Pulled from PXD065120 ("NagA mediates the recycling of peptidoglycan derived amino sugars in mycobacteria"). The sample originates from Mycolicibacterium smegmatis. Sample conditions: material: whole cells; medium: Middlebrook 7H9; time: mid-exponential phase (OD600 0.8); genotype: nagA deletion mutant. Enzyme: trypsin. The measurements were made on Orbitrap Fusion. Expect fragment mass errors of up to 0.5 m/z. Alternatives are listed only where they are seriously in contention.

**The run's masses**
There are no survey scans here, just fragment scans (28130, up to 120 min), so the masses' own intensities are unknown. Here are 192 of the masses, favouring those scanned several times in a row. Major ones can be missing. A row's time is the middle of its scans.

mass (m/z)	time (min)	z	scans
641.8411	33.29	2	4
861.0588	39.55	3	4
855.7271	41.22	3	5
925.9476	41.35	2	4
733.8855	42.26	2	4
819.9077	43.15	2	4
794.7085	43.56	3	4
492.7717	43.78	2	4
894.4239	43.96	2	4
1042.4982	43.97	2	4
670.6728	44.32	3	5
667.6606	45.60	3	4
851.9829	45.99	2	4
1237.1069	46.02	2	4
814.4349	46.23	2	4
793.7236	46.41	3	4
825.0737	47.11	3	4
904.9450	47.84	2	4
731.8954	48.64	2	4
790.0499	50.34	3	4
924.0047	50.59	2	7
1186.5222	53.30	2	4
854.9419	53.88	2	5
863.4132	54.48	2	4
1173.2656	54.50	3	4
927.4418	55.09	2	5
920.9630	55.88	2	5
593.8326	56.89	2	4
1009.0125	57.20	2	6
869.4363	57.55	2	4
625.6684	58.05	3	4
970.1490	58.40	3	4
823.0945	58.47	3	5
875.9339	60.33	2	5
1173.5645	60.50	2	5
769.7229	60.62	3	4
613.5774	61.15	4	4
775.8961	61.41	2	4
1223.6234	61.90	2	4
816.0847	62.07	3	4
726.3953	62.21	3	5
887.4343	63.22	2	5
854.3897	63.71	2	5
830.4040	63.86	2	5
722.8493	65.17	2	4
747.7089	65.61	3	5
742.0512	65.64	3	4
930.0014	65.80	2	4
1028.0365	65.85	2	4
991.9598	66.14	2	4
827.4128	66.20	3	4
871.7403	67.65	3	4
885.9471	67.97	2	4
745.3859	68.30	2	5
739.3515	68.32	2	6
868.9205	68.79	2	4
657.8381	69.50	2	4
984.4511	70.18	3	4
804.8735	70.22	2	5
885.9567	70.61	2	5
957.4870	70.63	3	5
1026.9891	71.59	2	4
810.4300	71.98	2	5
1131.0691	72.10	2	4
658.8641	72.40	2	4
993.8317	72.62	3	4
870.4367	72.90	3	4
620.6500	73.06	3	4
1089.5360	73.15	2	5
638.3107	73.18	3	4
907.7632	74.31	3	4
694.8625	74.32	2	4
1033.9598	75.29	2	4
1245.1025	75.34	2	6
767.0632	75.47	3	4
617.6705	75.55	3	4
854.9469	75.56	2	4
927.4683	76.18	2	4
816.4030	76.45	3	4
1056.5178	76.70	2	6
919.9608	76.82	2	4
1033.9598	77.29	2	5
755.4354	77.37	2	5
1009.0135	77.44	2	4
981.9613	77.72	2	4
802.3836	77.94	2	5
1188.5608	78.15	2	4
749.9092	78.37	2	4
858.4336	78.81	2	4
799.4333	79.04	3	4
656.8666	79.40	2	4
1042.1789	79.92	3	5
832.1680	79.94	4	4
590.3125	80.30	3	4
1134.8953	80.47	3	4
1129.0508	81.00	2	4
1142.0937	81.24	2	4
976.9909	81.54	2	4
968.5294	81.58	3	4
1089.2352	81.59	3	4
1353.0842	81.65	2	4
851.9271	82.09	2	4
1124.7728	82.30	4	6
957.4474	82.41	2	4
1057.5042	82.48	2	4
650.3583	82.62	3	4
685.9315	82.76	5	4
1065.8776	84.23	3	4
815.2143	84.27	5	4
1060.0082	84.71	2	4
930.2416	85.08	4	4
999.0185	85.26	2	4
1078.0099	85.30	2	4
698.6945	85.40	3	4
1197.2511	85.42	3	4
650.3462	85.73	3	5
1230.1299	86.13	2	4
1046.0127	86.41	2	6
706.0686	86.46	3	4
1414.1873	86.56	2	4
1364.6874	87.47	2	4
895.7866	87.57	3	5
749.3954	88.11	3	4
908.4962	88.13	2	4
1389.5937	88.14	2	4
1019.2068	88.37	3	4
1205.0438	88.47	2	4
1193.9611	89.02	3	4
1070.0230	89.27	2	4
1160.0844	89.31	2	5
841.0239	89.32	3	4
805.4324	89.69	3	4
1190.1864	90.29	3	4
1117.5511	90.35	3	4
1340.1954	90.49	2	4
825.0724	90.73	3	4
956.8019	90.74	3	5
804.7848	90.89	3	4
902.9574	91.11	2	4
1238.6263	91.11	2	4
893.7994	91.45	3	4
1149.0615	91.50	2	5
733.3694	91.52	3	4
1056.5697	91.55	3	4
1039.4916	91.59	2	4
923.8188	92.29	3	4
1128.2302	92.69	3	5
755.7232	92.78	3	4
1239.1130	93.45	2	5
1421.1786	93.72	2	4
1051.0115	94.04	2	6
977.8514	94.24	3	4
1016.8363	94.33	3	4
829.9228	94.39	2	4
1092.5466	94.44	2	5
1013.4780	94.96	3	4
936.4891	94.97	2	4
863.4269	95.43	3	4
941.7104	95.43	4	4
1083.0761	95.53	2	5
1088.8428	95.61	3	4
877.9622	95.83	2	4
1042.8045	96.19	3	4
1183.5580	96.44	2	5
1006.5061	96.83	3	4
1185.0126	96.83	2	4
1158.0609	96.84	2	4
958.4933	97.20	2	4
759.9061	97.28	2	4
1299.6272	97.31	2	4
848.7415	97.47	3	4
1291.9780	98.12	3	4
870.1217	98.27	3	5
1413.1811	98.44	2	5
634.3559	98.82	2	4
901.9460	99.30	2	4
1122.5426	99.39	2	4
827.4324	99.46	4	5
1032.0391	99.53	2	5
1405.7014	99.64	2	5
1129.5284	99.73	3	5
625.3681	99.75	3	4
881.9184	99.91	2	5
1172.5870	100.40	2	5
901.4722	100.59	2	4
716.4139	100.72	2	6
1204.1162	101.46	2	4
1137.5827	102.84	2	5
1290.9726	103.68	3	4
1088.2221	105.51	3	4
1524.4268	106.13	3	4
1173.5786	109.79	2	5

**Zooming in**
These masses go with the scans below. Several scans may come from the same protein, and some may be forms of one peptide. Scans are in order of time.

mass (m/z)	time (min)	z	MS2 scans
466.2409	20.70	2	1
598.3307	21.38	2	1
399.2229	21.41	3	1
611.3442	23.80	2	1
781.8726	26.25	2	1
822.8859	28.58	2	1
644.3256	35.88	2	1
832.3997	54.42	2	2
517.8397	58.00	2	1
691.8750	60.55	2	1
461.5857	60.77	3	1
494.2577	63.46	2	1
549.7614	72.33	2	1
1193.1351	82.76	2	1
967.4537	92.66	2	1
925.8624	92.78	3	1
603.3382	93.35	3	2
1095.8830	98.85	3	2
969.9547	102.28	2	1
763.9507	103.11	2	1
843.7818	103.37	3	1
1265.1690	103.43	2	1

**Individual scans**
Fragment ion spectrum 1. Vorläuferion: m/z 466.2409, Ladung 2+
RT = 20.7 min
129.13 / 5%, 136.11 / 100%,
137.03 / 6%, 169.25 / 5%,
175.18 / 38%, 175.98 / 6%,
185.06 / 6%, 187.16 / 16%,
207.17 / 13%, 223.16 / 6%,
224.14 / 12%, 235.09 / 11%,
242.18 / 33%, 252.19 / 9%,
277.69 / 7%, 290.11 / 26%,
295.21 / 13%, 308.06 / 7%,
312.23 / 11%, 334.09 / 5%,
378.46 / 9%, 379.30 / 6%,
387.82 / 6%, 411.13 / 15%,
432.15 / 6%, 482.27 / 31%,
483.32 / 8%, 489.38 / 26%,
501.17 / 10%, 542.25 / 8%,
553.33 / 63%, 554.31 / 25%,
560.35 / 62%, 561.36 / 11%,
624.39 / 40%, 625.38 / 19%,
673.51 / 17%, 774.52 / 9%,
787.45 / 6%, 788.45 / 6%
Sequence: GSYAAAVHR, almost certain
From: Transferase (MSMEI_2967, I7G8A2)
Labelled peaks:
imm Y: 136.11
y1: 175.18
b3-H2O: 290.11
y2-NH3: 295.21
b3: 308.06
y2: 312.23
y3: 411.13
b5-H2O: 432.15
y4: 482.27
y4 isotope: 483.32
y5: 553.33
y5 isotope: 554.31
y6: 624.39
y6 isotope: 625.38
y7: 787.45

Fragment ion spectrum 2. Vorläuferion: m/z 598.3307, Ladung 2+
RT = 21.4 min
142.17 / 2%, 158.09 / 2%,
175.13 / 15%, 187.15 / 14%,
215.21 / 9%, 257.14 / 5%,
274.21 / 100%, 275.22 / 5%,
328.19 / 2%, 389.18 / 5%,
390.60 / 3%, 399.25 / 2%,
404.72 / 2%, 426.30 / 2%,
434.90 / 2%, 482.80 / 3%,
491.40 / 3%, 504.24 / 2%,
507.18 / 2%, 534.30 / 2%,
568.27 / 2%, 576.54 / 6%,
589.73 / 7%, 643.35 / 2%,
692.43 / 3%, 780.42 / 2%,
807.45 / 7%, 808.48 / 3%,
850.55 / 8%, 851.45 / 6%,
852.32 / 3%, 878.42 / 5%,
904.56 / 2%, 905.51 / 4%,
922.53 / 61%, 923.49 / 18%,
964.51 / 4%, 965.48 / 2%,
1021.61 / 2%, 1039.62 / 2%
Sequence: TLIAHRDDVR, almost certain
From: Protease 2 (MSMEG_5839, A0R4H9)
Labelled peaks:
y1-NH3: 158.09
y1: 175.13
a2: 187.15
b2: 215.21
y2-NH3: 257.14
y2: 274.21
b3: 328.19
y3: 389.18
b4: 399.25
y7++: 434.90
y8++: 491.40
y4: 504.24
y5-NH3: 643.35
b6: 692.43
y6-NH3: 780.42
b7: 807.45
b7 isotope: 808.48
y7-H2O: 850.55
b8-NH3: 905.51
b8: 922.53
b8 isotope: 923.49
y8-NH3: 964.51
y8-NH3 isotope: 965.48
b9: 1021.61

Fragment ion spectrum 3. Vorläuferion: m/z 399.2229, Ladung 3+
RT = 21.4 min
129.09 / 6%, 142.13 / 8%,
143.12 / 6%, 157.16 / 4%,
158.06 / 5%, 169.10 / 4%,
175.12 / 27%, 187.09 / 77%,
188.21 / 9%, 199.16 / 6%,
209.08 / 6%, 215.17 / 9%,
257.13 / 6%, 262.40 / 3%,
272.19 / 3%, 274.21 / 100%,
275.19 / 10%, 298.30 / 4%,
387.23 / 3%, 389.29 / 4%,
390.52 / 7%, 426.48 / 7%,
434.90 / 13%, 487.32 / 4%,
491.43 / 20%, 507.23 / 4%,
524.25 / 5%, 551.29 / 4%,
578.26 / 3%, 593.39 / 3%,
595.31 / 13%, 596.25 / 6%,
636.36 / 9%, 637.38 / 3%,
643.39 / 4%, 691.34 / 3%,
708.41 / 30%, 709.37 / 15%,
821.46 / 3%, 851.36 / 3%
Same neutral mass as scan 2, at another charge and at about the same time. Shared peaks include scan 2's b2, y1, y2, y3, y7++ and y8++.
Sequence: TLIAHRDDVR, almost certain
From: Protease 2 (MSMEG_5839, A0R4H9)
Labelled peaks:
y1-H2O: 157.16
y1-NH3: 158.06
y1: 175.12
a2: 187.09
b2: 215.17
y2-NH3: 257.13
y2: 274.21
y3: 389.29
y7++: 434.90
y4-NH3: 487.32
y8++: 491.43

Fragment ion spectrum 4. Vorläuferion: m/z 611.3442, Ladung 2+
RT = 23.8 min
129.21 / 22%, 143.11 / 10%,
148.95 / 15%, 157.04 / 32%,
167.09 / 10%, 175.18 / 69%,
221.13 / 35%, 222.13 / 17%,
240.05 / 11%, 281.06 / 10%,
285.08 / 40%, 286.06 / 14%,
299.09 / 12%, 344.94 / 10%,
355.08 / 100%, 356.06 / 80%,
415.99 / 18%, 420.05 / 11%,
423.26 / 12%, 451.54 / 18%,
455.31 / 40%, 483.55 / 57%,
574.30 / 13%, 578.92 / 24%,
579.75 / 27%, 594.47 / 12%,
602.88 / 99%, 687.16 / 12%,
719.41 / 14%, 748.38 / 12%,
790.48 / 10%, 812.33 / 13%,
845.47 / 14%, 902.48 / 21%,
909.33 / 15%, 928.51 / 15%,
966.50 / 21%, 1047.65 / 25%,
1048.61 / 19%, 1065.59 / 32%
Sequence: RHGALLAVNDR, almost certain
From: Thiamine-phosphate synthase (thiE, A0QQK7)
Labelled peaks:
a1: 129.21
y1-H2O: 157.04
y1: 175.18
y5: 574.30
b7: 719.41
a8: 790.48
y9: 928.51
b10: 1047.65
b10 isotope: 1048.61
y10: 1065.59

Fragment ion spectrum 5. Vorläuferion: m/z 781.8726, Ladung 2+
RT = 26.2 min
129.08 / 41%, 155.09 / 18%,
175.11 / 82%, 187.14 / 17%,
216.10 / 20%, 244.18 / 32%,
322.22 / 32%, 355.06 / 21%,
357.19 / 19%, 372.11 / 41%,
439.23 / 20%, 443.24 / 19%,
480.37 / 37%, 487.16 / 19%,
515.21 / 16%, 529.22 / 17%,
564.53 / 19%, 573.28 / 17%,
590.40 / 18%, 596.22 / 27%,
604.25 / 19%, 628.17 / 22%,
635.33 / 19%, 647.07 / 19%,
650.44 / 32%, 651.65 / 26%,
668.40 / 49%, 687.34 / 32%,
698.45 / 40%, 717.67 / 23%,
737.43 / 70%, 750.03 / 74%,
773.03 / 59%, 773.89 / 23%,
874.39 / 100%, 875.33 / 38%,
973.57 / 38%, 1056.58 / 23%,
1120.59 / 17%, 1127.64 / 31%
Sequence: NEQAM[Oxidation]VHSAVAYAR, almost certain
From: acetolactate synthase (MSMEI_4545, I7GDW7)
Labelled peaks:
y1: 175.11
a2: 216.10
b2: 244.18
b3-NH3: 355.06
b3: 372.11
b4: 443.24
y4: 480.37
y9++: 487.16
b5-NH3: 573.28
b5: 590.40
y11++: 596.22
y6: 650.44
y7: 737.43
precursor-H2O++: 773.03
y8: 874.39
y8 isotope: 875.33
y9: 973.57
y10: 1120.59

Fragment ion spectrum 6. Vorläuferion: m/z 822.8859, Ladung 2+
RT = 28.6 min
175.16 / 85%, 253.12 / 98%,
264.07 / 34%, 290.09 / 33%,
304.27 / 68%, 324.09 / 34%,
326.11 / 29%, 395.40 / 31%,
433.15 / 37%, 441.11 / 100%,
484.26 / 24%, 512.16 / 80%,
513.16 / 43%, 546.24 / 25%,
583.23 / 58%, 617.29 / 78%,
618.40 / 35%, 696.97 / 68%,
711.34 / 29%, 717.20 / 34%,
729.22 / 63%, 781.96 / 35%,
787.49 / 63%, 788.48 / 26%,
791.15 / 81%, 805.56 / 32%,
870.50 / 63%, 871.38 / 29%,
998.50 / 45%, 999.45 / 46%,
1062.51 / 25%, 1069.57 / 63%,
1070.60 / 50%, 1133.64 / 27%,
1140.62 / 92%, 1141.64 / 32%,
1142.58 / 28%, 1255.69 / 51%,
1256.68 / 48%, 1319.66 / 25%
Sequence: STHDAAQM[Oxidation]AVAIEER, almost certain
From: Thiamine-phosphate synthase (thiE, A0QQK7)
Labelled peaks:
y1: 175.16
y2: 304.27
b3: 326.11
y3: 433.15
b4: 441.11
a5: 484.26
b5: 512.16
y4: 546.24
b6: 583.23
y5: 617.29
y5 isotope: 618.40
b7: 711.34
y7: 787.49
y7 isotope: 788.48
y9: 1062.51
y10: 1133.64
y12: 1319.66

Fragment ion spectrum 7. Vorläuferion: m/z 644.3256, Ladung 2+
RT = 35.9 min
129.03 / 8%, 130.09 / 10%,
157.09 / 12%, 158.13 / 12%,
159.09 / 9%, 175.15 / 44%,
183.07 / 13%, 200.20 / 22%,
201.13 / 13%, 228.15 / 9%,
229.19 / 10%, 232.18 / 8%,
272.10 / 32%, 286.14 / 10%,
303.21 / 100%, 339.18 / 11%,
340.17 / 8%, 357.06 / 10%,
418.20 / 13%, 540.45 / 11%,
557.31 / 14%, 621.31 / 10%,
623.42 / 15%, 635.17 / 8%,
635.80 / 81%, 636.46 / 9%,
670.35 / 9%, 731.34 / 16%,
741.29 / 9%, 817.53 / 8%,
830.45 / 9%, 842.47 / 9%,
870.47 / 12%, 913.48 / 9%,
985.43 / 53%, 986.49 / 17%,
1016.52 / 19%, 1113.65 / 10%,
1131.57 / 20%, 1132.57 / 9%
Sequence: RDWVIAEDGAR, almost certain
From: Protease 2 (MSMEG_5839, A0R4H9)
Labelled peaks:
a1: 129.03
y1-H2O: 157.09
y1-NH3: 158.13
imm W: 159.09
y1: 175.15
y2-H2O: 228.15
y2-NH3: 229.19
b2: 272.10
y3-NH3: 286.14
y3: 303.21
y4: 418.20
b4: 557.31
precursor-H2O++: 635.80
b5: 670.35
y7: 731.34
b6: 741.29
y8: 830.45
a7: 842.47
b7: 870.47
b8: 985.43
b8 isotope: 986.49
y9: 1016.52
b10: 1113.65
y10: 1131.57
y10 isotope: 1132.57

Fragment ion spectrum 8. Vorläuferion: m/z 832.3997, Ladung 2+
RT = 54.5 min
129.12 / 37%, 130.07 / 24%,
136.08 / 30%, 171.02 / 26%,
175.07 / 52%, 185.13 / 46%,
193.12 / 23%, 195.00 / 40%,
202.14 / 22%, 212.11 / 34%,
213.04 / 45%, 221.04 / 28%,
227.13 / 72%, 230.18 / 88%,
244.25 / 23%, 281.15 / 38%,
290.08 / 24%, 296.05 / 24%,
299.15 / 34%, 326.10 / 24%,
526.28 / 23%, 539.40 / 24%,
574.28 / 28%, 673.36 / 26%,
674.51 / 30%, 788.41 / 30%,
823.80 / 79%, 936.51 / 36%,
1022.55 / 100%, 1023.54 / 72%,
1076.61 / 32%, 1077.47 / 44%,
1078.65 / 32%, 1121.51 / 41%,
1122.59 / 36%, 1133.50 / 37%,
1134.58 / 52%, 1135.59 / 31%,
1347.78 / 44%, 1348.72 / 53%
Sequence: QTSPEVSFDVNPTSR, almost certain
From: Aconitate hydratase (MSMEI_1081, I7G321)
Labelled peaks:
y1: 175.07
a2: 202.14
b2-H2O: 212.11
b2-NH3: 213.04
b2: 230.18
y2-H2O: 244.25
b3-H2O: 299.15
b5-NH3: 526.28
y5: 574.28
y6: 673.36
y12++: 674.51
y7: 788.41
precursor-H2O++: 823.80
y9: 1022.55
y9 isotope: 1023.54
y10: 1121.51
y10 isotope: 1122.59
y12: 1347.78

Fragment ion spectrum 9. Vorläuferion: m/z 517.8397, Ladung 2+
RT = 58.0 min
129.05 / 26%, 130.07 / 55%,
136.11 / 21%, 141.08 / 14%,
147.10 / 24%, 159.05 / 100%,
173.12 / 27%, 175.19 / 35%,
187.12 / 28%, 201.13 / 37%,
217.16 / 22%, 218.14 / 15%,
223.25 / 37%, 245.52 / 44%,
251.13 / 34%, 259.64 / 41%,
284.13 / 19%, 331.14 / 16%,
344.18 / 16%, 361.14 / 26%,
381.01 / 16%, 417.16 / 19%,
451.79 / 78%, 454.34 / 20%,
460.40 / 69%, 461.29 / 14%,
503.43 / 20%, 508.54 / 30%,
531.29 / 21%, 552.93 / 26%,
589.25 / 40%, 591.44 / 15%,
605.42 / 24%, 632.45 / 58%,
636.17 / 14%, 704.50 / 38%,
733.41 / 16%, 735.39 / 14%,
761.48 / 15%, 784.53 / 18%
Sequence: HLGLLAVIAK, almost certain
From: Aconitate hydratase (MSMEI_1081, I7G321)
Labelled peaks:
y1-H2O: 129.05
y1: 147.10
a2: 223.25
b2: 251.13
y3: 331.14
precursor-H2O++: 508.54
b6: 605.42
b7: 704.50
y8: 784.53

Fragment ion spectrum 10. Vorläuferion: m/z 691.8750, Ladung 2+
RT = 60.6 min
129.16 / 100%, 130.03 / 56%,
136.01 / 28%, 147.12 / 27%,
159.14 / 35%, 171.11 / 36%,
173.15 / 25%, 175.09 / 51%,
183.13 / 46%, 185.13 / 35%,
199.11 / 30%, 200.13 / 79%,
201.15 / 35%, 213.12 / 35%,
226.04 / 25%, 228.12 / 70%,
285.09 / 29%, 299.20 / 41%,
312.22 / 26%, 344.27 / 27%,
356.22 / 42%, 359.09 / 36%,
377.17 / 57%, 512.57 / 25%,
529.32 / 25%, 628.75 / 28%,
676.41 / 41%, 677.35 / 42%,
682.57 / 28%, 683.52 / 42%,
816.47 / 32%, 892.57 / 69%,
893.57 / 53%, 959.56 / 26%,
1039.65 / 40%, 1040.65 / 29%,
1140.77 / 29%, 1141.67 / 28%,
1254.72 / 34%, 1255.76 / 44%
Sequence: KNTFTDFIAVAR, almost certain
From: Protease 2 (MSMEG_5839, A0R4H9)
Labelled peaks:
y1: 175.09
b2-NH3: 226.04
y2-H2O: 228.12
b3: 344.27
y5: 529.32
y6: 676.41
y8: 892.57
y9: 1039.65
y9 isotope: 1040.65
y10: 1140.77
y11: 1254.72

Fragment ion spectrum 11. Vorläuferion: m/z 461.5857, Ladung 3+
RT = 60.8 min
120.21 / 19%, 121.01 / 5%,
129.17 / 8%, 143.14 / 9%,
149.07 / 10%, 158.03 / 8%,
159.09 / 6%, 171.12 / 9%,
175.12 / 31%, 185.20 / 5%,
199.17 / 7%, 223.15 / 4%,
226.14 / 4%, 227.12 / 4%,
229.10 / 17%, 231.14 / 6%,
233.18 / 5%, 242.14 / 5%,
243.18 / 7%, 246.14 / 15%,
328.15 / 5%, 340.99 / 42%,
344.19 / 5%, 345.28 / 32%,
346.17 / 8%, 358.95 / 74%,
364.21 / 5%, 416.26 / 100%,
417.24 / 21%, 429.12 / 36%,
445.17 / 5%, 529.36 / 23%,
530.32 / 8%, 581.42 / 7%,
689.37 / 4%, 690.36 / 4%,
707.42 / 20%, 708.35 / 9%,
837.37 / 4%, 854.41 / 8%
Same neutral mass as scan 10, at another charge and at about the same time. The peaks in common include scan 10's b3, y1 and y5.
Sequence: KNTFTDFIAVAR, almost certain
From: Protease 2 (MSMEG_5839, A0R4H9)
Labelled peaks:
imm F: 120.21
y1-NH3: 158.03
y1: 175.12
b2-NH3: 226.14
y2-NH3: 229.10
b2: 243.18
y2: 246.14
y3-NH3: 328.15
b3: 344.19
y3: 345.28
y4: 416.26
y4 isotope: 417.24
y5: 529.36
y5 isotope: 530.32
b6-H2O: 689.37
b6-NH3: 690.36
b6: 707.42
b6 isotope: 708.35
b7-NH3: 837.37
b7: 854.41

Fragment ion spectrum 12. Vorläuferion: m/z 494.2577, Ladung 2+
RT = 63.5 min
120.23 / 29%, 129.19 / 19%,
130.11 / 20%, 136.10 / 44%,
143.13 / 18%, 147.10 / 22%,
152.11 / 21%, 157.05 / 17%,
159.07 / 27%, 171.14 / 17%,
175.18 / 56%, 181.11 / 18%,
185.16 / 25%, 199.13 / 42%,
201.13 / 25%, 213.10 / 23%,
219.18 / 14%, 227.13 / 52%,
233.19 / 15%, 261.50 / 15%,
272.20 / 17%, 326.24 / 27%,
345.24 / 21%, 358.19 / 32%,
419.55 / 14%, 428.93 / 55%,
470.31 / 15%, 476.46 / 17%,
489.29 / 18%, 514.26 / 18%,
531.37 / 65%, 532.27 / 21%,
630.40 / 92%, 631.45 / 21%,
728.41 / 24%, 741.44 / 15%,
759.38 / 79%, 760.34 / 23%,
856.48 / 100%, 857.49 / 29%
Sequence: MPEVWGIR, almost certain
From: Aconitate hydratase (MSMEI_1081, I7G321)
Labelled peaks:
y1-H2O: 157.05
imm W: 159.07
y1: 175.18
a2: 201.13
y3: 345.24
b3: 358.19
y7++: 428.93
y4-NH3: 514.26
y4: 531.37
y4 isotope: 532.27
y5: 630.40
y5 isotope: 631.45
y6-H2O: 741.44
y6: 759.38
y6 isotope: 760.34
y7: 856.48
y7 isotope: 857.49

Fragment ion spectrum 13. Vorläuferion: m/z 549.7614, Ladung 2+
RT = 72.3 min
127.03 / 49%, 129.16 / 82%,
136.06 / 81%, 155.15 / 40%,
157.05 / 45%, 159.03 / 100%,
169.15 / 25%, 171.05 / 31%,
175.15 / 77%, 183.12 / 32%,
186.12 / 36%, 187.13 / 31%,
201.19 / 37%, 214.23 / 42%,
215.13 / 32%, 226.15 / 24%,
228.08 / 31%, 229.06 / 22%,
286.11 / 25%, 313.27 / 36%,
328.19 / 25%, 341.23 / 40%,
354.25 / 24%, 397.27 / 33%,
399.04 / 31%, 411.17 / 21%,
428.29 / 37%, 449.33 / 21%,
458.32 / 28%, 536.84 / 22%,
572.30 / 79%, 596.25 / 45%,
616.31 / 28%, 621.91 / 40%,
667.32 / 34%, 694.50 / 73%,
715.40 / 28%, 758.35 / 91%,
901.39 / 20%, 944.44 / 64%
Sequence: GPWWYYAR, almost certain
From: Protease 2 (MSMEG_5839, A0R4H9)
Labelled peaks:
a2: 127.03
imm Y: 136.06
b2: 155.15
y1-H2O: 157.05
imm W: 159.03
y1: 175.15
y2-H2O: 228.08
a3: 313.27
b3: 341.23
y4: 572.30
y5: 758.35
y6: 944.44

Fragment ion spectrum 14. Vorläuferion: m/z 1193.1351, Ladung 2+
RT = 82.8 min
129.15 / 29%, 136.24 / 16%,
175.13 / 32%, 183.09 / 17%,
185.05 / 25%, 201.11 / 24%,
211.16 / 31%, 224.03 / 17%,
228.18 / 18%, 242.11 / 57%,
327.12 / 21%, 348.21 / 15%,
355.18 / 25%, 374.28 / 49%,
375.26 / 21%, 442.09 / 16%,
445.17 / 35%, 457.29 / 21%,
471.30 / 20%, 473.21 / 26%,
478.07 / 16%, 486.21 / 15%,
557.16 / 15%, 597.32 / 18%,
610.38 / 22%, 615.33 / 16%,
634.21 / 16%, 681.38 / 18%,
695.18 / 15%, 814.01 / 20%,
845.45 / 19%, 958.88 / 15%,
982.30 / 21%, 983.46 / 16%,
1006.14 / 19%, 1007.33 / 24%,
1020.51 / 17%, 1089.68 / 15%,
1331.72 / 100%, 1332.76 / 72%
Sequence: SPAAALVVLTM[Oxidation]LLVSGC[Carbamidomethyl]AGSAPQR, more likely than not
From: Periplasmic substrate-binding protein, ABC-type transporter (MSMEI_0473, I7G3C2), if the peptide is right
Labelled peaks:
y1: 175.13
b2: 185.05
a3: 228.18
b4: 327.12
y4: 471.30
y6-H2O: 597.32
b7: 610.38
y6: 615.33
a8: 681.38
y11: 1089.68

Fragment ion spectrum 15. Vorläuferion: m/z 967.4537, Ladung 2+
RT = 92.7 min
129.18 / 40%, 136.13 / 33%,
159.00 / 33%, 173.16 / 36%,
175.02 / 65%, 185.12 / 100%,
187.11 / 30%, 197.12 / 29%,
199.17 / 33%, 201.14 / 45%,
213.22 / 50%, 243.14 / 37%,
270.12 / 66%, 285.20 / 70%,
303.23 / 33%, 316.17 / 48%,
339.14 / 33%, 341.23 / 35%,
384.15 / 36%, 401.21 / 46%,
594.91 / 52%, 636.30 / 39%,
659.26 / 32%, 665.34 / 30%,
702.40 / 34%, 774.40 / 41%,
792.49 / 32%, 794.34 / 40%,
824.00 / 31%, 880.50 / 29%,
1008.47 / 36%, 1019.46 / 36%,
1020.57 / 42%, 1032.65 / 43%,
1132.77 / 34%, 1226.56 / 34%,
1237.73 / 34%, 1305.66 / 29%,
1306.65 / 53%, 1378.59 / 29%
Sequence: LAMFSFTQVDETYPER, almost certain
From: Aconitate hydratase (MSMEI_1081, I7G321)
Labelled peaks:
imm Y: 136.13
y1: 175.02
b2: 185.12
b3: 316.17
y3: 401.21
y5: 665.34
y6: 794.34
y8: 1008.47
y10: 1237.73

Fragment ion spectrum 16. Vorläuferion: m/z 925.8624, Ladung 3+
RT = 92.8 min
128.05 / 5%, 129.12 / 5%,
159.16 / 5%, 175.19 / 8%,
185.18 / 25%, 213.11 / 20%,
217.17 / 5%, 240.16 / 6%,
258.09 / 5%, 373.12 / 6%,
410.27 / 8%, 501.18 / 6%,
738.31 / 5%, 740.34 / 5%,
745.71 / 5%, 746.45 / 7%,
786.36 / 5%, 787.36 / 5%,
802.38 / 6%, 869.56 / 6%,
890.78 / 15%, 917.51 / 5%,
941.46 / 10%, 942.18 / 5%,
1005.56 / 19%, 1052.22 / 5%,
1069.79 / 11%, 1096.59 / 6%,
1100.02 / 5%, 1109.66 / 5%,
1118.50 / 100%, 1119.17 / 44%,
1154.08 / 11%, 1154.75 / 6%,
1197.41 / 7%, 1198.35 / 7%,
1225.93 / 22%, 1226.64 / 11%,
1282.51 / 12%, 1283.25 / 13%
Sequence: IVLGSAPEQTGVATLLLSRPPTNALTR, highly likely
From: Probable enoyl-CoA hydratase EchA17 (echA17, I7FF54)
Labelled peaks:
y1: 175.19
a2: 185.18
b2: 213.11
y2-H2O: 258.09
y8: 869.56
y17++: 890.78
y18++: 941.46
y19++: 1005.56
y20++: 1069.79
y21++: 1118.50
y22++: 1154.08
y23++: 1197.41
y24++ or y11: 1225.93
y25++: 1282.51

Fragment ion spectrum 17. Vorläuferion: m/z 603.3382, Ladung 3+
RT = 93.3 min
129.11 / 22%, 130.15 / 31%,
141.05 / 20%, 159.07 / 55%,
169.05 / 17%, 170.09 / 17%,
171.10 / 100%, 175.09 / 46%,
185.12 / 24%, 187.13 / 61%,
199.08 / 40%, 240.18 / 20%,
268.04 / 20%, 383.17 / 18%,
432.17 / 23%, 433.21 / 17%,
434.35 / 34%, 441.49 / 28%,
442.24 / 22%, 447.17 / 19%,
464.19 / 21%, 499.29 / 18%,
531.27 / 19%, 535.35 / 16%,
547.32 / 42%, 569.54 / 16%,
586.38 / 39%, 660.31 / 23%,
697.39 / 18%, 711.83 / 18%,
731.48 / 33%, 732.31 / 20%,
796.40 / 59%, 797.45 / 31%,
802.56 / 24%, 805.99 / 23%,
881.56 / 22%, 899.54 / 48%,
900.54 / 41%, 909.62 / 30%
Sequence: VWRPEQLPAALLGAMR, almost certain
From: acetolactate synthase (MSMEI_4545, I7GDW7)
Labelled peaks:
imm W: 159.07
y1: 175.09
y4: 434.35
y5: 547.32
y6: 660.31
y7: 731.48
y7 isotope: 732.31
b6: 796.40
b6 isotope: 797.45
y8: 802.56
a7: 881.56
y9: 899.54
b7: 909.62

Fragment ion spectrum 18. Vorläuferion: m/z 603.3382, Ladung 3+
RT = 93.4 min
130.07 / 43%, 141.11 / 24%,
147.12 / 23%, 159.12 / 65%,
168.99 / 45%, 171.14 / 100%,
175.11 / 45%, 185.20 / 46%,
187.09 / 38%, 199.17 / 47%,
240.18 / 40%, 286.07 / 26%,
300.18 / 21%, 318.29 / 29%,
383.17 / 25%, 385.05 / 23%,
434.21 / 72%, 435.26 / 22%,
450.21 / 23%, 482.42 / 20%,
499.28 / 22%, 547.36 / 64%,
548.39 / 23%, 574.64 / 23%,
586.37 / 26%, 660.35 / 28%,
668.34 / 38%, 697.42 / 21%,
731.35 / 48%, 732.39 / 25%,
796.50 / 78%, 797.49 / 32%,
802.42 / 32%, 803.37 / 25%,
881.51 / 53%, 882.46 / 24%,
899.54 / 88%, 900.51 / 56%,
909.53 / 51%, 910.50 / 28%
The same precursor as scan 17 and at about the same time. The peaks in common include scan 17's b7, y1, y4, y5, y6, y7, y8 and y9.
Sequence: VWRPEQLPAALLGAMR, almost certain
From: acetolactate synthase (MSMEI_4545, I7GDW7)
Labelled peaks:
imm W: 159.12
y1: 175.11
b2: 286.07
y4: 434.21
y4 isotope: 435.26
y9++: 450.21
y5: 547.36
y5 isotope: 548.39
b10++: 574.64
y6: 660.35
b5: 668.34
y7: 731.35
y7 isotope: 732.39
b6: 796.50
b6 isotope: 797.49
y8: 802.42
y9: 899.54
y9 isotope: 900.51
b7: 909.53
b7 isotope: 910.50

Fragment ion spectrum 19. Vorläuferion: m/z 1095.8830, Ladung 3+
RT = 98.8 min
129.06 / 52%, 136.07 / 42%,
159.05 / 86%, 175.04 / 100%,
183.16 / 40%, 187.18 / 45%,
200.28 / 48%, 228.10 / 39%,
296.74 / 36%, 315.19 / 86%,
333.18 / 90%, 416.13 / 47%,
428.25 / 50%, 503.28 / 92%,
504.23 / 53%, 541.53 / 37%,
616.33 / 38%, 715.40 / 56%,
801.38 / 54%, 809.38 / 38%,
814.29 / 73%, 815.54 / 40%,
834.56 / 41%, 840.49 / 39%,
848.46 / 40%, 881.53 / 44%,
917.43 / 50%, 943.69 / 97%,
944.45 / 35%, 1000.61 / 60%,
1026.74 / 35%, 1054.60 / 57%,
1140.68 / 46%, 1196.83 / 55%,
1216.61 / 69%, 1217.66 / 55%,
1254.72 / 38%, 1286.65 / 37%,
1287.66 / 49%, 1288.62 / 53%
Sequence: YDHPQSVGAVGSTGTTAANALASEADVVIGIGTR, highly likely
From: acetolactate synthase (MSMEI_4545, I7GDW7)
Labelled peaks:
imm Y: 136.07
y1: 175.04
y3: 333.18
b3: 416.13
y5: 503.28
y6: 616.33
y7: 715.40
b7-H2O: 809.38
b20++: 943.69
y10: 1000.61
b10: 1054.60
y12: 1216.61
y12 isotope: 1217.66
y13: 1287.66

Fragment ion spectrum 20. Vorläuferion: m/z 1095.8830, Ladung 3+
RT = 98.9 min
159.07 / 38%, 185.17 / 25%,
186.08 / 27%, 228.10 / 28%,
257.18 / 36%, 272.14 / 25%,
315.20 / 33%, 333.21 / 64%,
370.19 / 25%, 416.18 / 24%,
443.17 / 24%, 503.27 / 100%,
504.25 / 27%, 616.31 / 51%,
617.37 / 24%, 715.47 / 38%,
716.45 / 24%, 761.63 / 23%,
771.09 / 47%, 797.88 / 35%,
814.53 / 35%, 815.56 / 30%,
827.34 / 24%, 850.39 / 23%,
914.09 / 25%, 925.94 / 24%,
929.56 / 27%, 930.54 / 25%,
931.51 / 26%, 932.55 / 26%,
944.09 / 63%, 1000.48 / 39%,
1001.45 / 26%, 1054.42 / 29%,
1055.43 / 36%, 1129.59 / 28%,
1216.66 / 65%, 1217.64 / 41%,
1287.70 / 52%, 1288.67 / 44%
The same precursor as scan 19 and at about the same time. Recurring here: scan 19's b3, b10, y3, y5, y6, y7, y12 and y13.
Sequence: YDHPQSVGAVGSTGTTAANALASEADVVIGIGTR, highly likely
From: acetolactate synthase (MSMEI_4545, I7GDW7)
Labelled peaks:
b4++: 257.18
y3-H2O: 315.20
y3: 333.21
b3: 416.18
b8++: 443.17
y5: 503.27
y5 isotope: 504.25
y6: 616.31
y6 isotope: 617.37
y7: 715.47
y8: 814.53
b7: 827.34
y9: 929.56
y10 or b21++: 1000.48
b10: 1054.42
y11: 1129.59
y12: 1216.66
y12 isotope: 1217.64
y13: 1287.70
y13 isotope: 1288.67

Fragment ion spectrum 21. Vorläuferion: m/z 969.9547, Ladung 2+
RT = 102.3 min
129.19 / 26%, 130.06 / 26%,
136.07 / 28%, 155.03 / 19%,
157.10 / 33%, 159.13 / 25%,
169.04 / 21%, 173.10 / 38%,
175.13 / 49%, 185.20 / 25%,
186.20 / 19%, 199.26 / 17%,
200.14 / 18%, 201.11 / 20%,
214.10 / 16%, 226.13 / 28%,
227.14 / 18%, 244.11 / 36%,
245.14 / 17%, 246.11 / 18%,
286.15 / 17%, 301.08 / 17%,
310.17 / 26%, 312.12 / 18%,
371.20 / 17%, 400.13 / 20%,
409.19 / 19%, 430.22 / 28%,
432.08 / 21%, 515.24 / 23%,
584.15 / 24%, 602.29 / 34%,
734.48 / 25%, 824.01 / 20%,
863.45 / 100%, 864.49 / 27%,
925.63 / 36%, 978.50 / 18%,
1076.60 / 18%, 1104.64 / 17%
Sequence: EYHGDVFIDPYEWLR, highly likely
From: Protease 2 (MSMEG_5839, A0R4H9)
Labelled peaks:
imm Y: 136.07
y1-H2O: 157.10
imm W: 159.13
y1: 175.13
b3: 430.22
b5-H2O: 584.15
b5: 602.29
y13++: 824.01
y6: 863.45
y6 isotope: 864.49
y7: 978.50
b9: 1076.60

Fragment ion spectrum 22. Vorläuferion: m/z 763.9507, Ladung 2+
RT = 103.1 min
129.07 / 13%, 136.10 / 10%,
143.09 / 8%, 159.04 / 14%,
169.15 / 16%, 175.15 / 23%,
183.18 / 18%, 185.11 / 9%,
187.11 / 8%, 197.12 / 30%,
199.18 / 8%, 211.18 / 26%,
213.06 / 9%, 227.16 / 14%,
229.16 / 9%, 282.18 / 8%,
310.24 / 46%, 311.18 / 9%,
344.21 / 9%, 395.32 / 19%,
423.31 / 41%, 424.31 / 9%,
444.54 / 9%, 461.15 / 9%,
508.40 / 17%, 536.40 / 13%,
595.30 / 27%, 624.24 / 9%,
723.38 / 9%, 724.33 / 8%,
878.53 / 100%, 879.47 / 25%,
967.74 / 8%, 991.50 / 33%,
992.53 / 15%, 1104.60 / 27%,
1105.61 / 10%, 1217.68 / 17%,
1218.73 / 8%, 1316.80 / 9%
Sequence: LPVLLLPADTFATR, almost certain
From: acetolactate synthase (MSMEI_4545, I7GDW7)
Labelled peaks:
y1: 175.15
a2: 183.18
b2: 211.18
a3: 282.18
b3: 310.24
a4: 395.32
b4: 423.31
b4 isotope: 424.31
a5: 508.40
b5: 536.40
y5: 595.30
y8: 878.53
y8 isotope: 879.47
y9: 991.50
y9 isotope: 992.53
y10: 1104.60
y10 isotope: 1105.61
y11: 1217.68
y11 isotope: 1218.73
y12: 1316.80

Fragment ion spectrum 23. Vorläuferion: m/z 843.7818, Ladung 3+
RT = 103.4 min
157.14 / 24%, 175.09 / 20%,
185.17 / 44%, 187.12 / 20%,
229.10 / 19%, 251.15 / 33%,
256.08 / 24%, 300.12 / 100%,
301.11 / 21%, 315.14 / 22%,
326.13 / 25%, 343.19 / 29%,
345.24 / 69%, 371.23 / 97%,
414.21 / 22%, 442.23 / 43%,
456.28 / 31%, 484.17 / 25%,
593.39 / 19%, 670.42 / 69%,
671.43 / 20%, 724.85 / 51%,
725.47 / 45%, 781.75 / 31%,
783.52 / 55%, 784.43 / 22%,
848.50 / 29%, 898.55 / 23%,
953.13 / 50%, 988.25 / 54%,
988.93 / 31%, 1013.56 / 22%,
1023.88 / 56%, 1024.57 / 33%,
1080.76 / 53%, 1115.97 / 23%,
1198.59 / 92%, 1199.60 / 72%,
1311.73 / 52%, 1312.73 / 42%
Sequence: ADIALAAGADVLHLGQDDLPLDVAR, almost certain
From: Thiamine-phosphate synthase (thiE, A0QQK7)
Labelled peaks:
y1-H2O: 157.14
y1: 175.09
b2: 187.12
y2-NH3: 229.10
b3: 300.12
a4: 343.19
y3: 345.24
b4: 371.23
y4-H2O: 442.23
b5: 484.17
y6: 670.42
y6 isotope: 671.43
y13++: 724.85
y14++ or y23+++: 781.75
y7: 783.52
y7 isotope: 784.43
y8: 898.55
y19++: 988.25
y9: 1013.56
y20++: 1023.88
y22++: 1115.97
y11: 1198.59
y11 isotope: 1199.60
y12: 1311.73
y12 isotope: 1312.73

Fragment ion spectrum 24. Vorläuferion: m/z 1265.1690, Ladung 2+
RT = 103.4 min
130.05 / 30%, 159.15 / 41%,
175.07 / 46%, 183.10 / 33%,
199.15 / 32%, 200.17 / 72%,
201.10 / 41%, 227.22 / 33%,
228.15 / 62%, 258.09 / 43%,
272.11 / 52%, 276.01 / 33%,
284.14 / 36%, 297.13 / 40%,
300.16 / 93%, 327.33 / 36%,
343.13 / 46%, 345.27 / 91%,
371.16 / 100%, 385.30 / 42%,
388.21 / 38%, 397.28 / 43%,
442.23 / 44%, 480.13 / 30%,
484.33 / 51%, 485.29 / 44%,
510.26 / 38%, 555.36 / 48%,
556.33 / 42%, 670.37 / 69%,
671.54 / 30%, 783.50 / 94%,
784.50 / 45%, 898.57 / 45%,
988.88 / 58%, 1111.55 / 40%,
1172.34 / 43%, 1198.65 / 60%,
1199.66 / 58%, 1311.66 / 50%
The same neutral mass as scan 23, in a different charge state and at about the same time. Shared peaks include that scan's b5, y1, y3, y6, y7, y8, y11 and y12.
Sequence: ADIALAAGADVLHLGQDDLPLDVAR, almost certain
From: Thiamine-phosphate synthase (thiE, A0QQK7)
Labelled peaks:
a2: 159.15
y1: 175.07
y2-H2O: 228.15
a3: 272.11
b3: 300.16
y3-H2O: 327.33
y3: 345.27
b4: 371.16
b5: 484.33
b6: 555.36
y6: 670.37
y6 isotope: 671.54
y7: 783.50
y7 isotope: 784.50
y8: 898.57
y23++: 1172.34
y11: 1198.65
y12: 1311.66

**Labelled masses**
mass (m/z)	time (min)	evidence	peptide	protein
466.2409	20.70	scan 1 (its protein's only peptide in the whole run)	GSYAAAVHR	Transferase (I7G8A2) (rests on one peptide)
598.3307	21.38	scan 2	TLIAHRDDVR	Protease 2 (A0R4H9)
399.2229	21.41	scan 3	TLIAHRDDVR	Protease 2 (A0R4H9)
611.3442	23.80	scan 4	RHGALLAVNDR	thiE
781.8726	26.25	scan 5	NEQAM[Oxidation]VHSAVAYAR	acetolactate synthase (I7GDW7)
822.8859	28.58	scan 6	STHDAAQM[Oxidation]AVAIEER	thiE
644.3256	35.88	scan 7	RDWVIAEDGAR	Protease 2 (A0R4H9)
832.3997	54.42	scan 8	QTSPEVSFDVNPTSR	Aconitate hydratase (I7G321)
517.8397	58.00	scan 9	HLGLLAVIAK	Aconitate hydratase (I7G321)
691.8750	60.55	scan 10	KNTFTDFIAVAR	Protease 2 (A0R4H9)
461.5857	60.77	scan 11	KNTFTDFIAVAR	Protease 2 (A0R4H9)
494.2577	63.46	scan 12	MPEVWGIR	Aconitate hydratase (I7G321)
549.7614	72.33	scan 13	GPWWYYAR	Protease 2 (A0R4H9)
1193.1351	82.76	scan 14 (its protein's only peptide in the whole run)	SPAAALVVLTM[Oxidation]LLVSGC[Carbamidomethyl]AGSAPQR (uncertain)	Periplasmic substrate-binding protein, ABC-type transporter (I7G3C2), if the peptide is right (rests on one peptide)
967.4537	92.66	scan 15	LAMFSFTQVDETYPER	Aconitate hydratase (I7G321)
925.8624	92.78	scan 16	IVLGSAPEQTGVATLLLSRPPTNALTR	echA17
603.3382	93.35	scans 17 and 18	VWRPEQLPAALLGAMR	acetolactate synthase (I7GDW7)
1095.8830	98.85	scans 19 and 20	YDHPQSVGAVGSTGTTAANALASEADVVIGIGTR	acetolactate synthase (I7GDW7)
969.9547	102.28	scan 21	EYHGDVFIDPYEWLR	Protease 2 (A0R4H9)
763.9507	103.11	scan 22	LPVLLLPADTFATR	acetolactate synthase (I7GDW7)
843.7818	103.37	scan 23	ADIALAAGADVLHLGQDDLPLDVAR	thiE
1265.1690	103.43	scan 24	ADIALAAGADVLHLGQDDLPLDVAR	thiE

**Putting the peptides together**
- Scans 2, 3, 7, 10, 11, 13 and 21: 5 peptides of Protease 2 (MSMEG_5839, A0R4H9). These scans cover residues 20-34, 86-93, 327-336, 442-452 and 524-535 of its 718 residues.
- Scans 4, 6, 23 and 24: 3 peptides of Thiamine-phosphate synthase (thiE, A0QQK7). These scans cover residues 79-114 and 126-140 of its 227 residues.
- Scans 5, 17, 18, 19, 20 and 22: 4 peptides of acetolactate synthase (MSMEI_4545, I7GDW7). These scans cover residues 88-101, 134-147, 180-195 and 296-329 of its 649 residues.
- Scans 8, 9, 12 and 15: 4 peptides of Aconitate hydratase (MSMEI_1081, I7G321). These scans cover residues 153-160, 316-330, 506-521 and 552-561 of its 654 residues.